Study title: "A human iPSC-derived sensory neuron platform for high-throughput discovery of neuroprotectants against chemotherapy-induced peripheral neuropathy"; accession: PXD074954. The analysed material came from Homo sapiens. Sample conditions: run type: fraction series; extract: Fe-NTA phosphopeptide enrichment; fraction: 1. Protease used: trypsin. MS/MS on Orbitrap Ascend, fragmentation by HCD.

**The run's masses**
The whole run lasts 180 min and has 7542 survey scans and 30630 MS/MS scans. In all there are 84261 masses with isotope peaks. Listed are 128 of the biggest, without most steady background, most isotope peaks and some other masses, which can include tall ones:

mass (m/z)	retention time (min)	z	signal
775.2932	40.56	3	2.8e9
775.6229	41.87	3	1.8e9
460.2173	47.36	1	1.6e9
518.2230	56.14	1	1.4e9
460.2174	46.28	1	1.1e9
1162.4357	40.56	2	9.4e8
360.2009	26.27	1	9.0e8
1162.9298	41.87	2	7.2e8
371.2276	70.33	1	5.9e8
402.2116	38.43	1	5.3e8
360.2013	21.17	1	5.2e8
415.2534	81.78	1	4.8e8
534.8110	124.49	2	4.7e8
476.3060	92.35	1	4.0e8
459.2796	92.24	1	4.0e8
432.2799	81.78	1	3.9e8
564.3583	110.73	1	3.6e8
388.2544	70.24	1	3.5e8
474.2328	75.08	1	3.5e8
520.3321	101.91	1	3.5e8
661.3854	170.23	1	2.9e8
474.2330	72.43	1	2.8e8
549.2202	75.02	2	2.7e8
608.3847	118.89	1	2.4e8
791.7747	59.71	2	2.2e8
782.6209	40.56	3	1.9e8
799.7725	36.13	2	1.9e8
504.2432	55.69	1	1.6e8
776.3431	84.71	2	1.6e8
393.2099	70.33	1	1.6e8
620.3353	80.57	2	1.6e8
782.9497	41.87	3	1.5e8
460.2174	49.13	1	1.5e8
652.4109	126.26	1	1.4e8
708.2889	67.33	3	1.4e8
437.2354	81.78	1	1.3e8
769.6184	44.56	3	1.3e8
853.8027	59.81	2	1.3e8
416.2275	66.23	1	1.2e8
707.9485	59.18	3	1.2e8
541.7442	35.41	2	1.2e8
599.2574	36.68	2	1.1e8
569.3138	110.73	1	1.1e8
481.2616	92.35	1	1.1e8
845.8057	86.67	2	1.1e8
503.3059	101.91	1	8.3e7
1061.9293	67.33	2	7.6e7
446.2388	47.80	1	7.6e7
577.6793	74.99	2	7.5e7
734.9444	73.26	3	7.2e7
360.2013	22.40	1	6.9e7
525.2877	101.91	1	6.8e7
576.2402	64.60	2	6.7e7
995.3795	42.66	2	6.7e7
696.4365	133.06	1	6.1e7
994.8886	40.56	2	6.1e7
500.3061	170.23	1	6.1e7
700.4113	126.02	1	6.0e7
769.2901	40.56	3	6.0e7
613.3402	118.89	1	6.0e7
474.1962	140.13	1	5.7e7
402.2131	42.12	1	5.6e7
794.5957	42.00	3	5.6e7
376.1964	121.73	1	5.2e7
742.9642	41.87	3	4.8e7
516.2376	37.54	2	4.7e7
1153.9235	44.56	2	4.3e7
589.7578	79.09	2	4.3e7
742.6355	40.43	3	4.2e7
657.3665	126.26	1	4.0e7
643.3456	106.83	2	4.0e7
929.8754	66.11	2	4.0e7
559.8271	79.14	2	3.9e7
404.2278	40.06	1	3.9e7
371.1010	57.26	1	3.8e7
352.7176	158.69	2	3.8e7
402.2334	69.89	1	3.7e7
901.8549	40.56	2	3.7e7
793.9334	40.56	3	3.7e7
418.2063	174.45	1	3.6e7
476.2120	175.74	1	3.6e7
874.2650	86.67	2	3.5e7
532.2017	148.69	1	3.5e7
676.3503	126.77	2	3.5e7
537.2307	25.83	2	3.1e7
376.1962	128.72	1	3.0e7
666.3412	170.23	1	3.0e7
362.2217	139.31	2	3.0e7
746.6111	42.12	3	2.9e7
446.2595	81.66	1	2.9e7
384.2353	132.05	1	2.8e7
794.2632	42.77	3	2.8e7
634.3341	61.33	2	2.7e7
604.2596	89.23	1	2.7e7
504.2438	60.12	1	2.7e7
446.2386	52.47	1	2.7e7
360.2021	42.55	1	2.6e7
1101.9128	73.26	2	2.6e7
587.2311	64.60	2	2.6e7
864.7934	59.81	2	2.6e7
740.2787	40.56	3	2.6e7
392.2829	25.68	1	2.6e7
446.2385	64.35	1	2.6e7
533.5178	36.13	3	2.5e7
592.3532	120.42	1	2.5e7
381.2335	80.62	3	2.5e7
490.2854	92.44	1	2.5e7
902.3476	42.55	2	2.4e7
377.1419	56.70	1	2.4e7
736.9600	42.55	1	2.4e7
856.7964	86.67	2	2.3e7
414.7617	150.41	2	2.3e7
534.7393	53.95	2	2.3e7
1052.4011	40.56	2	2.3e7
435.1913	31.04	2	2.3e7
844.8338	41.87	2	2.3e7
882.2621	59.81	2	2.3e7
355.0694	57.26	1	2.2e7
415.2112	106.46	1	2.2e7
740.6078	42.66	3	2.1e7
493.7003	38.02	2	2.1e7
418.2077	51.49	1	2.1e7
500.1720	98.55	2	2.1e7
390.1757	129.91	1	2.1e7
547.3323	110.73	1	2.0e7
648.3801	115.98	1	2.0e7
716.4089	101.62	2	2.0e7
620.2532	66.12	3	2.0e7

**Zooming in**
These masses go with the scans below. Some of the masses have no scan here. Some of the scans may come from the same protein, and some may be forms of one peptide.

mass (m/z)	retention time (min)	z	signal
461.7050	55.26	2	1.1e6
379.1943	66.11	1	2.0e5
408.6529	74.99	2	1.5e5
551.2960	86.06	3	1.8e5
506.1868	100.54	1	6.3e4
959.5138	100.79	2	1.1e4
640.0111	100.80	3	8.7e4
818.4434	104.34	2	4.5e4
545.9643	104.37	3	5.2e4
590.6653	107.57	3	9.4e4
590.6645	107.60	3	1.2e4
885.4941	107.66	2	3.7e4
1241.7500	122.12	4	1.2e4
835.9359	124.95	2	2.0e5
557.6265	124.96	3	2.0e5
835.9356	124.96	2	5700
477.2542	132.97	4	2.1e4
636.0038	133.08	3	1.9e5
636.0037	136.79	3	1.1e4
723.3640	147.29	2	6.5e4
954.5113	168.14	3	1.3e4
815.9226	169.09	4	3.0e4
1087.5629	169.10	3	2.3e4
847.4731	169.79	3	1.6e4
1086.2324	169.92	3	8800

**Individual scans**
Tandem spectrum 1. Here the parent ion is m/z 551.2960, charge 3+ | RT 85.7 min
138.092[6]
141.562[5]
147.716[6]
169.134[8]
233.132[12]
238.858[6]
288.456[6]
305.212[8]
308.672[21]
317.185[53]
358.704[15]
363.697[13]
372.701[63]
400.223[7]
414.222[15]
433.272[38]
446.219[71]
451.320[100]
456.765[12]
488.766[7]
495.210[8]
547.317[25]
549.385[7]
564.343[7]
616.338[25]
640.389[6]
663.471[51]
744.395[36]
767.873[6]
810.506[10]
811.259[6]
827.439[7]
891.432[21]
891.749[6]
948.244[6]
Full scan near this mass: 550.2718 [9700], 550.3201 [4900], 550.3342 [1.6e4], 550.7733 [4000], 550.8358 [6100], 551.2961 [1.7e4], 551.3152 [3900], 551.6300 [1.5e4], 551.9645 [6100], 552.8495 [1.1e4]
Annotated peaks:
305.212	intact tag
433.272	b1
451.320	y1
547.317	b2
616.338	b3-H3PO4
663.471	y3
744.395	b4-H3PO4
810.506	y4
891.432	b5-H3PO4
Interpretation: [TMTpro]-QNS[Phospho]QM[Oxidation]IVK[TMTpro] (prob. 99%)

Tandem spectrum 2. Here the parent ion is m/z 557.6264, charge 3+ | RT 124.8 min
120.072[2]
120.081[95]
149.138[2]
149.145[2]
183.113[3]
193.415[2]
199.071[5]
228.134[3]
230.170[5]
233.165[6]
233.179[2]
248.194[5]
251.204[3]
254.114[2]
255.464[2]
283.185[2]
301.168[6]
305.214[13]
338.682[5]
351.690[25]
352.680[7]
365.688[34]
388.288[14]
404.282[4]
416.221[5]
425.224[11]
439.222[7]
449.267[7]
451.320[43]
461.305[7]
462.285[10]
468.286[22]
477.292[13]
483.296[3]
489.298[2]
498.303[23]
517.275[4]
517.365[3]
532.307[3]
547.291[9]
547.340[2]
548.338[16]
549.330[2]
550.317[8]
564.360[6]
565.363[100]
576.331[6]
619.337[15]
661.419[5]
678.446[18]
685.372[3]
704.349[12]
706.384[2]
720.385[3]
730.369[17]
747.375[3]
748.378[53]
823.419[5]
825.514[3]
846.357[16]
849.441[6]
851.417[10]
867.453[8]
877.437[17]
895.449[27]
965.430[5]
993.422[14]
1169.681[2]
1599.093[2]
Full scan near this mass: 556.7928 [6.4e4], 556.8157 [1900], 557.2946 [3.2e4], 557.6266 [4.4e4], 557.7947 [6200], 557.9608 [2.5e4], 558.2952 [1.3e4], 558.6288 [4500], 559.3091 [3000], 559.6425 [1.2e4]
Annotated peaks:
120.081	imm. F
228.134	internal-LN
283.185	y2++
305.214	intact tag
449.267	b2
451.320	y1
532.307	b3-H2O
548.338	y2-NH3
550.317	b3
565.363	y2
619.337	b4-H3PO4
661.419	y3-NH3
678.446	y3
748.378	b5-H3PO4
825.514	y4
846.357	b5
895.449	b6-H3PO4
965.430	a6
993.422	b6
Interpretation: [TMTpro]-SGTS[Phospho]EFLNK[TMTpro] (prob. 98%)

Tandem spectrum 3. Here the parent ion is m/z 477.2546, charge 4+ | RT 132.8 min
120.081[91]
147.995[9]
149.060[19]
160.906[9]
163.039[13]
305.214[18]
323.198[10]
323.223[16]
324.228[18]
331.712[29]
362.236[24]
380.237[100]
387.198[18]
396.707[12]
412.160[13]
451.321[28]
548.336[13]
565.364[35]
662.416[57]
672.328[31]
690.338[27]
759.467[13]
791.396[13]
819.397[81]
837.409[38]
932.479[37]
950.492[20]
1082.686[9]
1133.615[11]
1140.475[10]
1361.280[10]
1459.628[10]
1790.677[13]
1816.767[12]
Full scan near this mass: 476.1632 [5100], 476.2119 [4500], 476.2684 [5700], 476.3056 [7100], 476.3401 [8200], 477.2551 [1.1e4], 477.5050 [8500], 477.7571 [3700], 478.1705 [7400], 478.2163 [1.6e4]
Annotated peaks:
120.081	imm. F
305.214	intact tag
323.198	y3-NH3++
331.712	y3++
362.236	b1
380.237	y4++
451.321	y1
548.336	y2-NH3
565.364	y2
662.416	y3
690.338	b5-H3PO4
759.467	y4
837.409	b6-H3PO4
950.492	b7-H3PO4
Interpretation: [TMTpro]-GSS[Phospho]DGFIVPPNK[TMTpro] (prob. 55%); or [TMTpro]-GS[Phospho]SDGFIVPPNK[TMTpro] (prob. 40%)
The site of the modification is ambiguous.

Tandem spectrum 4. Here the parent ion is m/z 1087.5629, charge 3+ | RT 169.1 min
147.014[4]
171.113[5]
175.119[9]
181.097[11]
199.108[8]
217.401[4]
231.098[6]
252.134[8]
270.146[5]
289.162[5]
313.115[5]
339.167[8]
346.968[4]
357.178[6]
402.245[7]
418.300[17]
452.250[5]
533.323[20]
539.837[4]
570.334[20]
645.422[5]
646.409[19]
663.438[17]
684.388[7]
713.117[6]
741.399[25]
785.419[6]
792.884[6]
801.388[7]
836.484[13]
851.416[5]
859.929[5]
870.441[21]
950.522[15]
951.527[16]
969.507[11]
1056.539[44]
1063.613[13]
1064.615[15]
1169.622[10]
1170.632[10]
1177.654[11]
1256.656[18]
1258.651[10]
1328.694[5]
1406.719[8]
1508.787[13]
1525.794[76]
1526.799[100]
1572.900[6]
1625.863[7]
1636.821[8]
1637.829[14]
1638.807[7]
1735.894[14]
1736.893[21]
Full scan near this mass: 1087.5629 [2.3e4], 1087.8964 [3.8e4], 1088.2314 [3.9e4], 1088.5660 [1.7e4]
Annotated peaks:
171.113	internal-PT-CO
175.119	y1
181.097	internal-PT-H2O
199.108	internal-PT
231.098	internal-TE
252.134	internal-PTA-H2O
270.146	internal-PTA
289.162	y2
357.178	internal-PTAS
402.245	y3
418.300	b1
533.323	b2
570.334	y5
646.409	b3
684.388	y6
741.399	y7
836.484	b4
870.441	y8
950.522	b5
951.527	b5 M+1
969.507	y9
1056.539	y10
1063.613	b6
1064.615	b6 M+1
1169.622	y11
1170.632	y11 M+1
1177.654	b7
1256.656	y12
1406.719	b9
1508.787	y15-NH3
1525.794	y15
1526.799	y15 M+1
1636.821	b11
1637.829	b11 M+1
1735.894	b12
1736.893	y17-NH3
Interpretation: [TMTpro]-LDLW[Trp->Kynurenin]NLNNDTEVPTASISVEGNPALNR (prob. 90%)

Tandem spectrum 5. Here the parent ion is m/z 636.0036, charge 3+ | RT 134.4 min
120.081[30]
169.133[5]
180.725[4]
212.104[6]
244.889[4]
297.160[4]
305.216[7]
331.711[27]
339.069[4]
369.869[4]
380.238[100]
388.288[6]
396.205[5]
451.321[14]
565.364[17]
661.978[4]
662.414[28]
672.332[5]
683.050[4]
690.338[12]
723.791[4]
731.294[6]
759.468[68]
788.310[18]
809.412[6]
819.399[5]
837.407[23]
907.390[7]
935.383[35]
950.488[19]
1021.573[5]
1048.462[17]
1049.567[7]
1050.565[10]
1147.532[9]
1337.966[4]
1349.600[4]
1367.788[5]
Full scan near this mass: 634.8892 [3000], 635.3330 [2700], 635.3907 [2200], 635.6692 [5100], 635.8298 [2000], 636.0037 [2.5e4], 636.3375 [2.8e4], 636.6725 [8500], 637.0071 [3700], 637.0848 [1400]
Annotated peaks:
120.081	imm. F
212.104	internal-PN
305.216	intact tag
331.711	y3++
380.238	y4++
451.321	y1
565.364	y2
662.414	y3
690.338	b5-H3PO4
731.294	b4
759.468	y4
788.310	b5
837.407	b6-H3PO4
907.390	a6
935.383	b6
950.488	b7-H3PO4
1048.462	b7
1049.567	b8-H3PO4
1147.532	b8
Interpretation: [TMTpro]-GS[Phospho]SDGFIVPPNK[TMTpro] (prob. 50%); or [TMTpro]-GSS[Phospho]DGFIVPPNK[TMTpro] (prob. 45%)
The site of the modification is ambiguous.

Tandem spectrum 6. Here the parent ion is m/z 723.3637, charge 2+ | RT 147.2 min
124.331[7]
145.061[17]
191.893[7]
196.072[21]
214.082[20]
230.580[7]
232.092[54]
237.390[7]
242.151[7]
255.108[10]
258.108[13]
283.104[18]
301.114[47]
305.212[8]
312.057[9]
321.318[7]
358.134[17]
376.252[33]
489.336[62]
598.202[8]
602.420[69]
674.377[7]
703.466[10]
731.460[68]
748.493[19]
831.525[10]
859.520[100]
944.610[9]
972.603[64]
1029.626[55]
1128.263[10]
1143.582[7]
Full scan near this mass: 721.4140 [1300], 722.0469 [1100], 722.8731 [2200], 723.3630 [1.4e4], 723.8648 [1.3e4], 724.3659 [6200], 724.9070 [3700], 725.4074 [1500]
Annotated peaks:
145.061	y2-H2O
232.092	y3-H3PO4
242.151	internal-QL
258.108	internal-EQ
305.212	intact tag
312.057	y3-H2O
376.252	b1
489.336	b2
602.420	b3
674.377	precursor-H3PO4++
703.466	a4
731.460	b4
831.525	a5
859.520	b5
944.610	a6
972.603	b6
1029.626	b7
Interpretation: [TMTpro]-ALLEQLGSS[Phospho]GS (prob. 55%); or [TMTpro]-ALLEQLGSSGS[Phospho] (prob. 35%); or [TMTpro]-ALLEQLGS[Phospho]SGS (prob. 5%)
The site of the modification is ambiguous.

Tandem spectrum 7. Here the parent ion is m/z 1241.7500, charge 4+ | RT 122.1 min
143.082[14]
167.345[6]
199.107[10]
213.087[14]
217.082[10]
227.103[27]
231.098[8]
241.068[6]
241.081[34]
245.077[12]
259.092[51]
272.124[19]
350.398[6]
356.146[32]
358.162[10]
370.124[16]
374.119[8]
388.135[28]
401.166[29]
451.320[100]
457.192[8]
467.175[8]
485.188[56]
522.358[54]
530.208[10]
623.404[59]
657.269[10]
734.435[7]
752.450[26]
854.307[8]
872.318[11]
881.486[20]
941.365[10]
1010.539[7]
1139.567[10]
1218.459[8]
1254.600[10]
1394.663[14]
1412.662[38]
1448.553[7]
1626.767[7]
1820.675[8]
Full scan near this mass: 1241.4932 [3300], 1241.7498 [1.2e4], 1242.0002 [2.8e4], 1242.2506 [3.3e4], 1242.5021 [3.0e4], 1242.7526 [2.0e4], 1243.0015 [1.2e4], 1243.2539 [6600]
Annotated peaks:
199.107	internal-PE-CO
213.087	internal-TE-H2O
217.082	internal-DT
227.103	internal-PE
231.098	internal-TE
241.081	internal-EE-H2O
245.077	internal-ED
259.092	internal-EE
272.124	internal-DVG
356.146	internal-PEE
370.124	internal-EEE-H2O
374.119	internal-EDE
388.135	internal-EEE
451.320	y1
485.188	internal-PEEE
522.358	y2
623.404	y3
734.435	y4-H2O
752.450	y4
881.486	y5
1010.539	y6
1139.567	y7
1254.600	y8
1394.663	y10-H2O
1412.662	y10
1626.767	y12
Interpretation: [TMTpro]-EPEEEPEET[Phospho]AEDTTEDTEQDEDEEM[Oxidation]DVGTDEEEETAK[TMTpro] (prob. 25%); or [TMTpro]-EPEEEPEETAEDT[Phospho]TEDTEQDEDEEM[Oxidation]DVGTDEEEETAK[TMTpro] (prob. 20%); or [TMTpro]-EPEEEPEETAEDTT[Phospho]EDTEQDEDEEM[Oxidation]DVGTDEEEETAK[TMTpro] (prob. 20%); or [TMTpro]-EPEEEPEETAEDTTEDT[Phospho]EQDEDEEM[Oxidation]DVGTDEEEETAK[TMTpro] (prob. 20%)
The site of the modification is ambiguous.

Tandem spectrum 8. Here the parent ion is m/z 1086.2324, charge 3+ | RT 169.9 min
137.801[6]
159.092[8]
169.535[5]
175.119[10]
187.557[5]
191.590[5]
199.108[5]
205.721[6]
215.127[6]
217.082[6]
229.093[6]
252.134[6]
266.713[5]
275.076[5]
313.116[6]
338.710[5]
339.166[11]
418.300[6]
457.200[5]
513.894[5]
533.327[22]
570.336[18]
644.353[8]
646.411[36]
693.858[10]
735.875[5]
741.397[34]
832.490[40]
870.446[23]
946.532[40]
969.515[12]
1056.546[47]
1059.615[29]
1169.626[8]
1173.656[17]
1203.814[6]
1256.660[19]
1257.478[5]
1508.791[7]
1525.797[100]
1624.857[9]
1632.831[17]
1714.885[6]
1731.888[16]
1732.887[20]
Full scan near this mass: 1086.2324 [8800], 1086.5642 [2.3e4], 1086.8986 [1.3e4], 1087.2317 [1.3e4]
Relative to scan 4, the neutral mass is about 3.99 Da lighter. Shared peaks include that scan's y5, y7, y8, y9, y10, y11, y12 and y15. Shifted by that mass: that scan's b4 to 832.490, b5 to 946.532, b6 to 1059.615, b7 to 1173.656, b11 to 1632.831.
Annotated peaks:
159.092	imm. W
175.119	y1
199.108	internal-PT
217.082	internal-DT
229.093	internal-NN
418.300	b1
533.327	b2
570.336	y5
646.411	b3
741.397	y7
832.490	b4
870.446	y8
946.532	b5
969.515	y9
1056.546	y10
1059.615	b6
1169.626	y11
1173.656	b7
1256.660	y12
1525.797	y15
1624.857	y16
1632.831	b11
1731.888	b12
1732.887	b12 M+1
Interpretation: [TMTpro]-LDLWNLNNDTEVPTASISVEGNPALNR (prob. 99%)

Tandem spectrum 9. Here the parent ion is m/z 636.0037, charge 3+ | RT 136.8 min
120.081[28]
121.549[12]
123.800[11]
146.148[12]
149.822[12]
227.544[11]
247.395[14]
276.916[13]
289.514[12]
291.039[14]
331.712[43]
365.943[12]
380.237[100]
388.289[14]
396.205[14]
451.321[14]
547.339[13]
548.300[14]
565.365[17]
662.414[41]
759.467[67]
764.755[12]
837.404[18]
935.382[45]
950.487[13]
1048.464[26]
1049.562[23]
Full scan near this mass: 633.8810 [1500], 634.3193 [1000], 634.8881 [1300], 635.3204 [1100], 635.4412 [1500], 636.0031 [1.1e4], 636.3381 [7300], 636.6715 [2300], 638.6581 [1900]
Annotated peaks:
120.081	imm. F
331.712	y3++
380.237	y4++
451.321	y1
565.365	y2
662.414	y3
759.467	y4
837.404	b6-H3PO4
935.382	b6
950.487	b7-H3PO4
1048.464	b7
1049.562	b8-H3PO4
Interpretation: [TMTpro]-GSS[Phospho]DGFIVPPNK[TMTpro] (prob. 55%); or [TMTpro]-GS[Phospho]SDGFIVPPNK[TMTpro] (prob. 40%)
The site of the modification is ambiguous.

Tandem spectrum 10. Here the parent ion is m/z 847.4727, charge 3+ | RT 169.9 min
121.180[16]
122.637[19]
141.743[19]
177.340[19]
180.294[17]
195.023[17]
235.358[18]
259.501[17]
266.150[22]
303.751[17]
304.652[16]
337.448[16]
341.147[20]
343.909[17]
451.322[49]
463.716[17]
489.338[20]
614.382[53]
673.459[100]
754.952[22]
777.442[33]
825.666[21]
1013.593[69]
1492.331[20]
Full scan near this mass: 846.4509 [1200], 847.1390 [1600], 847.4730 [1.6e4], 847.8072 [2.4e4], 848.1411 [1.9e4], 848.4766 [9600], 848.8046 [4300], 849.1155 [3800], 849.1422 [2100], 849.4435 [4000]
Annotated peaks:
266.150	internal-PPA
341.147	internal-PEN
451.322	y1
489.338	b2
614.382	y2
673.459	b4
777.442	y3
1013.593	b7
Interpretation: [TMTpro]-LAALPENPPAIDWAYYK[TMTpro] (prob. 90%)

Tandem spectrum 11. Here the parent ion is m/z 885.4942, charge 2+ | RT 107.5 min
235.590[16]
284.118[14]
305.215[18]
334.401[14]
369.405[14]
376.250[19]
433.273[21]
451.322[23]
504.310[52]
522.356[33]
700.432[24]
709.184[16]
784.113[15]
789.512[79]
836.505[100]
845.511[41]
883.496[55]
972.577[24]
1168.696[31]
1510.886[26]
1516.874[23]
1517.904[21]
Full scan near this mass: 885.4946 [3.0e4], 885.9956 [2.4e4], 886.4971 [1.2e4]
Annotated peaks:
305.215	intact tag
376.250	b1
433.273	b2
451.322	y1
504.310	b3
522.356	y2
700.432	b5
789.512	y5
836.505	precursor-H3PO4++
883.496	b8-H3PO4
972.577	y8-H3PO4
1168.696	y10-H3PO4
Interpretation: [TMTpro]-AGAPVGGS[Phospho]PGLAK[TMTpro] (prob. 99%)

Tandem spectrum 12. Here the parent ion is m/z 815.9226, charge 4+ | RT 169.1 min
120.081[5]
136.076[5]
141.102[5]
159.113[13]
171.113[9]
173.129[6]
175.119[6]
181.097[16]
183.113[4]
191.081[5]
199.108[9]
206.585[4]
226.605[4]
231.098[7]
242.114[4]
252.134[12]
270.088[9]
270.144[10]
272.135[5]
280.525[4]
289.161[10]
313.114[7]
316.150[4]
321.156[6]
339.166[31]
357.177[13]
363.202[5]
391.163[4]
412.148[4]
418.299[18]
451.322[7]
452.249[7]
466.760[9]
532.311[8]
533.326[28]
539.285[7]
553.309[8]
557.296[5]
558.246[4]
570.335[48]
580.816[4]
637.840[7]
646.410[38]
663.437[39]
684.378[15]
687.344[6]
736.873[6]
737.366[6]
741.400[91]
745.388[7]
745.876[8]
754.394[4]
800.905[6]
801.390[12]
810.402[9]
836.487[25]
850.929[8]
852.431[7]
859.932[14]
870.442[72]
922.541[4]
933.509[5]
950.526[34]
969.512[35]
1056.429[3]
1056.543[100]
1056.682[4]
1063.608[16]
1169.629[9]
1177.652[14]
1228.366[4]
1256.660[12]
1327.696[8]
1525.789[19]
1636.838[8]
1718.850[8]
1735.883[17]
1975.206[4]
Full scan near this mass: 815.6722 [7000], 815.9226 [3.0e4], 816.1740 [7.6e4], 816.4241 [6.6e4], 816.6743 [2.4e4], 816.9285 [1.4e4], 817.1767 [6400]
Same neutral mass as scan 4, in a different charge state and at about the same time. Recurring here: that scan's y6, y7, y8, y9, y10, y11, y12 and y15.
Annotated peaks:
171.113	internal-PT-CO
175.119	y1
181.097	internal-PT-H2O
199.108	internal-PT
231.098	internal-TE
252.134	internal-PTA-H2O
270.144	internal-PTA
272.135	y2-NH3
289.161	y2
316.150	internal-SVE
357.177	internal-PTAS
418.299	b1
533.326	b2
553.309	y5-NH3
557.296	internal-PTASIS
570.335	y5
646.410	b3
684.378	y6
741.400	y7
754.394	y15-H2O++
836.487	b4
852.431	y8-H2O
870.442	y8
950.526	b5
969.512	y9
1056.543	y10
1063.608	b6
1169.629	y11
1177.652	b7
1256.660	y12
1327.696	y13
1525.789	y15
1718.850	b12-NH3
1735.883	b12
Interpretation: [TMTpro]-LDLW[Trp->Kynurenin]NLNNDTEVPTASISVEGNPALNR (prob. 90%)

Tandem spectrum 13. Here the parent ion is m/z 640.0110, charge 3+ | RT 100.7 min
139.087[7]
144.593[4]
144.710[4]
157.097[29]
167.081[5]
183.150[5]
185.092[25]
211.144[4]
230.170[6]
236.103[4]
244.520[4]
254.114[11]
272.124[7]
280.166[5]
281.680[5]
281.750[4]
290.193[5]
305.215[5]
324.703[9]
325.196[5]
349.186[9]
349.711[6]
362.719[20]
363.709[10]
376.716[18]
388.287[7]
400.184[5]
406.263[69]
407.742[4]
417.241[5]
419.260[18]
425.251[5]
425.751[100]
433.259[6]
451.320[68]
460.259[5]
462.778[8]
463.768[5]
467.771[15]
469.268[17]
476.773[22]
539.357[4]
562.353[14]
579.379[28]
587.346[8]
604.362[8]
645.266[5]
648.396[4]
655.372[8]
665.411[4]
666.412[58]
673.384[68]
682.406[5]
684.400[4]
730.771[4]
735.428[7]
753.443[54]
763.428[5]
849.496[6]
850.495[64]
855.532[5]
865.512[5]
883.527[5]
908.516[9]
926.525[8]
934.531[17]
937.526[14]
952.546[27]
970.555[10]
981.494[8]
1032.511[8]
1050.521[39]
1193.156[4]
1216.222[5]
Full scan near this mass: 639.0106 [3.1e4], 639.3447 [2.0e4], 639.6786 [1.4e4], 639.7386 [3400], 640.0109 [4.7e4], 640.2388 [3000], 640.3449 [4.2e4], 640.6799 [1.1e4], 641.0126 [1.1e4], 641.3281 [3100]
Annotated peaks:
157.097	internal-SP-CO
167.081	internal-SP-H2O
183.150	internal-PL-CO
185.092	internal-SP
211.144	internal-PL
254.114	internal-SPS-H2O
272.124	internal-SPS
281.680	y2-NH3++
290.193	y2++
305.215	intact tag
324.703	y3-H2O++
325.196	y3-NH3++
400.184	internal-PSSQ
406.263	b1
417.241	y5-NH3++
425.751	y5++
451.320	y1
460.259	y6-H2O++
469.268	y6++
562.353	y2-NH3
579.379	y2
604.362	b3
648.396	y3-H2O
666.412	y3
673.384	b4-H3PO4
735.428	y4-H2O
753.443	y4
850.495	y5
883.527	b6-H3PO4
937.526	y6
970.555	b7-H3PO4
981.494	b6
1050.521	b7-H2O
Interpretation: [TMTpro]-TPTS[Phospho]PLSPSSQK[TMTpro] (prob. 99%)

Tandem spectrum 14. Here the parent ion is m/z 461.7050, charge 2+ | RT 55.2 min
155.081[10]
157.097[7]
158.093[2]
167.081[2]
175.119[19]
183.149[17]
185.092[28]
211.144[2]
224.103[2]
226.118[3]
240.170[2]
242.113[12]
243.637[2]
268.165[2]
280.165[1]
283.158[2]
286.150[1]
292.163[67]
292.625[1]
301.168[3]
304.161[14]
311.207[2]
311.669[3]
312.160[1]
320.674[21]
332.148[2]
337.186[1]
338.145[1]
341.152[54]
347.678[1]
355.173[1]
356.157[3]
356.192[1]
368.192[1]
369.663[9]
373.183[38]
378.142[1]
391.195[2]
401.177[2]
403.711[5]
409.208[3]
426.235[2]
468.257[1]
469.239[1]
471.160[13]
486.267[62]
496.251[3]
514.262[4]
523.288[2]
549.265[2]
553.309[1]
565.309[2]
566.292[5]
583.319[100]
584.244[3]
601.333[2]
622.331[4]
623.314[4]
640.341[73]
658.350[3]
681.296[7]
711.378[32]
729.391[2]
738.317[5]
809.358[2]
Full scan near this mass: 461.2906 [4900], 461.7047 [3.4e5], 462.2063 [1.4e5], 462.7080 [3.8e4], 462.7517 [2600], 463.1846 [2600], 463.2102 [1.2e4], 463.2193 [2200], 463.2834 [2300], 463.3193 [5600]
Annotated peaks:
155.081	internal-GP
157.097	a2
158.093	y1-NH3
167.081	b2-H2O
175.119	y1
183.149	internal-PI-CO
185.092	b2
211.144	internal-PI
224.103	b3-H2O
226.118	internal-AGP
242.113	b3
243.637	y4-H3PO4++
268.165	internal-GPI
286.150	y2-H2O
292.163	y5-H3PO4++
292.625	y4++
304.161	y2
320.674	y6-H3PO4++
332.148	y5-H2O++
341.152	y5++
356.192	y7-H3PO4++
369.663	y6++
373.183	y3-H3PO4
378.142	internal-PIS[Phospho]
471.160	y3
486.267	y4-H3PO4
583.319	y5-H3PO4
584.244	y4
640.341	y6-H3PO4
681.296	y5
711.378	y7-H3PO4
738.317	y6
809.358	y7
Interpretation: [Acetyl]-AAGPIS[Phospho]ER (prob. 99%)

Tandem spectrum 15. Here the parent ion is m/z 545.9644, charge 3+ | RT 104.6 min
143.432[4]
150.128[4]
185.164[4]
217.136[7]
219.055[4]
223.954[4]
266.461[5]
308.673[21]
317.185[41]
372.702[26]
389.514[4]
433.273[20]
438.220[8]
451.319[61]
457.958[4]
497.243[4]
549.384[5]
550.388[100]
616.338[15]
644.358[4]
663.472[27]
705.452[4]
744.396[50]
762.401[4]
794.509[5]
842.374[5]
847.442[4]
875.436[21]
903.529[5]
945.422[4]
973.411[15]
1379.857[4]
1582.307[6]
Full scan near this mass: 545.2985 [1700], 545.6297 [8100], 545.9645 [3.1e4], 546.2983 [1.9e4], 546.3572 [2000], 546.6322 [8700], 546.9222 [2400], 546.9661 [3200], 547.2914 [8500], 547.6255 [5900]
Compared with scan 1, the neutral mass is about 15.99 Da lighter. The peaks in common include scan 1's b1, y1 and y3. Shifted by that mass: scan 1's y4 to 794.509.
Annotated peaks:
433.273	b1
451.319	y1
550.388	y2
616.338	b3-H3PO4
663.472	y3
744.396	b4-H3PO4
794.509	y4
842.374	b4
875.436	b5-H3PO4
945.422	a5
973.411	b5
Interpretation: [TMTpro]-QNS[Phospho]QMIVK[TMTpro] (prob. 99%)

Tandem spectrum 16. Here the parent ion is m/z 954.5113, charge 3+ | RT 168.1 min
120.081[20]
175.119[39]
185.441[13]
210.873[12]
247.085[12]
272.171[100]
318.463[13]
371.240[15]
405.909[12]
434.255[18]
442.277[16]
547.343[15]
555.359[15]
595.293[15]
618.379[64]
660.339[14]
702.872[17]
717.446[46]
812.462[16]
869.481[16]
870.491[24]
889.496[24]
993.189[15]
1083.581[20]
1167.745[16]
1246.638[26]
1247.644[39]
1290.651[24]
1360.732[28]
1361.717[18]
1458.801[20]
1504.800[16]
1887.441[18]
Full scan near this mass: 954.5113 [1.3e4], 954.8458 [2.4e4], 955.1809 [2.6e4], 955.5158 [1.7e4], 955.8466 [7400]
Annotated peaks:
175.119	y1
272.171	y2
371.240	y3
434.255	b1
442.277	y4
547.343	b2
555.359	y5
618.379	b3
717.446	b4
812.462	y7
869.481	y8
889.496	b6
1083.581	y10
1246.638	y11
1247.644	y11 M+1
1290.651	b10
1458.801	y13
Interpretation: [TMTpro]-EIAVGDSEGQIVIYDVGEQIAVPR (prob. 99%)

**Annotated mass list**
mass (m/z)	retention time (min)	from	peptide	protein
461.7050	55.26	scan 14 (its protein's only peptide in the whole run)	[Acetyl]-AAGPIS[Phospho]ER	SF3B4 (rests on one peptide)
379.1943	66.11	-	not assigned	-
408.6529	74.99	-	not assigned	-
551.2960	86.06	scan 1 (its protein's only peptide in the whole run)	[TMTpro]-QNS[Phospho]QM[Oxidation]IVK[TMTpro]	MYO18A (rests on one peptide)
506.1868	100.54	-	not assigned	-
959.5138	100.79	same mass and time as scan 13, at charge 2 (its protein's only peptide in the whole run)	[TMTpro]-TPTS[Phospho]PLSPSSQK[TMTpro]	CEP350 (rests on one peptide)
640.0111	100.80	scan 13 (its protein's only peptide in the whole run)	[TMTpro]-TPTS[Phospho]PLSPSSQK[TMTpro]	CEP350 (rests on one peptide)
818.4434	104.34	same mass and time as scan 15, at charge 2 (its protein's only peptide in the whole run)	[TMTpro]-QNS[Phospho]QMIVK[TMTpro]	MYO18A (rests on one peptide)
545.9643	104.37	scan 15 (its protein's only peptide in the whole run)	[TMTpro]-QNS[Phospho]QMIVK[TMTpro]	MYO18A (rests on one peptide)
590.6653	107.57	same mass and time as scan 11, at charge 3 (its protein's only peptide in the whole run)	[TMTpro]-AGAPVGGS[Phospho]PGLAK[TMTpro]	SRCAP (rests on one peptide)
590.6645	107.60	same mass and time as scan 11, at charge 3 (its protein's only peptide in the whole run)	[TMTpro]-AGAPVGGS[Phospho]PGLAK[TMTpro]	SRCAP (rests on one peptide)
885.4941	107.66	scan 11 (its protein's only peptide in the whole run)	[TMTpro]-AGAPVGGS[Phospho]PGLAK[TMTpro]	SRCAP (rests on one peptide)
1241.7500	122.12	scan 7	[TMTpro]-EPEEEPEET[Phospho]AEDTTEDTEQDEDEEM[Oxidation]DVGTDEEEETAK[TMTpro] (site uncertain)	HSP90B1
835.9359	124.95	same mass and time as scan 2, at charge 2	[TMTpro]-SGTS[Phospho]EFLNK[TMTpro]	HSP90B1
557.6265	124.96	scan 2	[TMTpro]-SGTS[Phospho]EFLNK[TMTpro]	HSP90B1
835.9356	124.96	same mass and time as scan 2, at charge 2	[TMTpro]-SGTS[Phospho]EFLNK[TMTpro]	HSP90B1
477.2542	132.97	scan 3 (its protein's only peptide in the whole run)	[TMTpro]-GSS[Phospho]DGFIVPPNK[TMTpro] (site uncertain)	ADGRL3 (rests on one peptide)
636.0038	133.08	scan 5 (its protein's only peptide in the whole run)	[TMTpro]-GS[Phospho]SDGFIVPPNK[TMTpro] (site uncertain)	ADGRL3 (rests on one peptide)
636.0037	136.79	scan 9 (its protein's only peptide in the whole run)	[TMTpro]-GSS[Phospho]DGFIVPPNK[TMTpro] (site uncertain)	ADGRL3 (rests on one peptide)
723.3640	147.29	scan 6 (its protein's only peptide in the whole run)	[TMTpro]-ALLEQLGSS[Phospho]GS (site uncertain)	NLRX1 (rests on one peptide)
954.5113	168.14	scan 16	[TMTpro]-EIAVGDSEGQIVIYDVGEQIAVPR	DYNC1I2
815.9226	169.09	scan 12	[TMTpro]-LDLW[Trp->Kynurenin]NLNNDTEVPTASISVEGNPALNR	DYNC1I2
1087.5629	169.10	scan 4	[TMTpro]-LDLW[Trp->Kynurenin]NLNNDTEVPTASISVEGNPALNR	DYNC1I2
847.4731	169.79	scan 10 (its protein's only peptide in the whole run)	[TMTpro]-LAALPENPPAIDWAYYK[TMTpro]	ATP5PD (rests on one peptide)
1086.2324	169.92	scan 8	[TMTpro]-LDLWNLNNDTEVPTASISVEGNPALNR	DYNC1I2

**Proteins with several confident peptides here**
- Scans 2 and 7: 2 peptides of Endoplasmin (HSP90B1, P14625). These scans cover residues 169-177 and 758-794 of its 803 residues.
- Scans 4, 8, 12 and 16: 2 peptides of Cytoplasmic dynein 1 intermediate chain 2 (DYNC1I2, Q13409). These scans cover residues 549-575 and 584-607 of its 638 residues.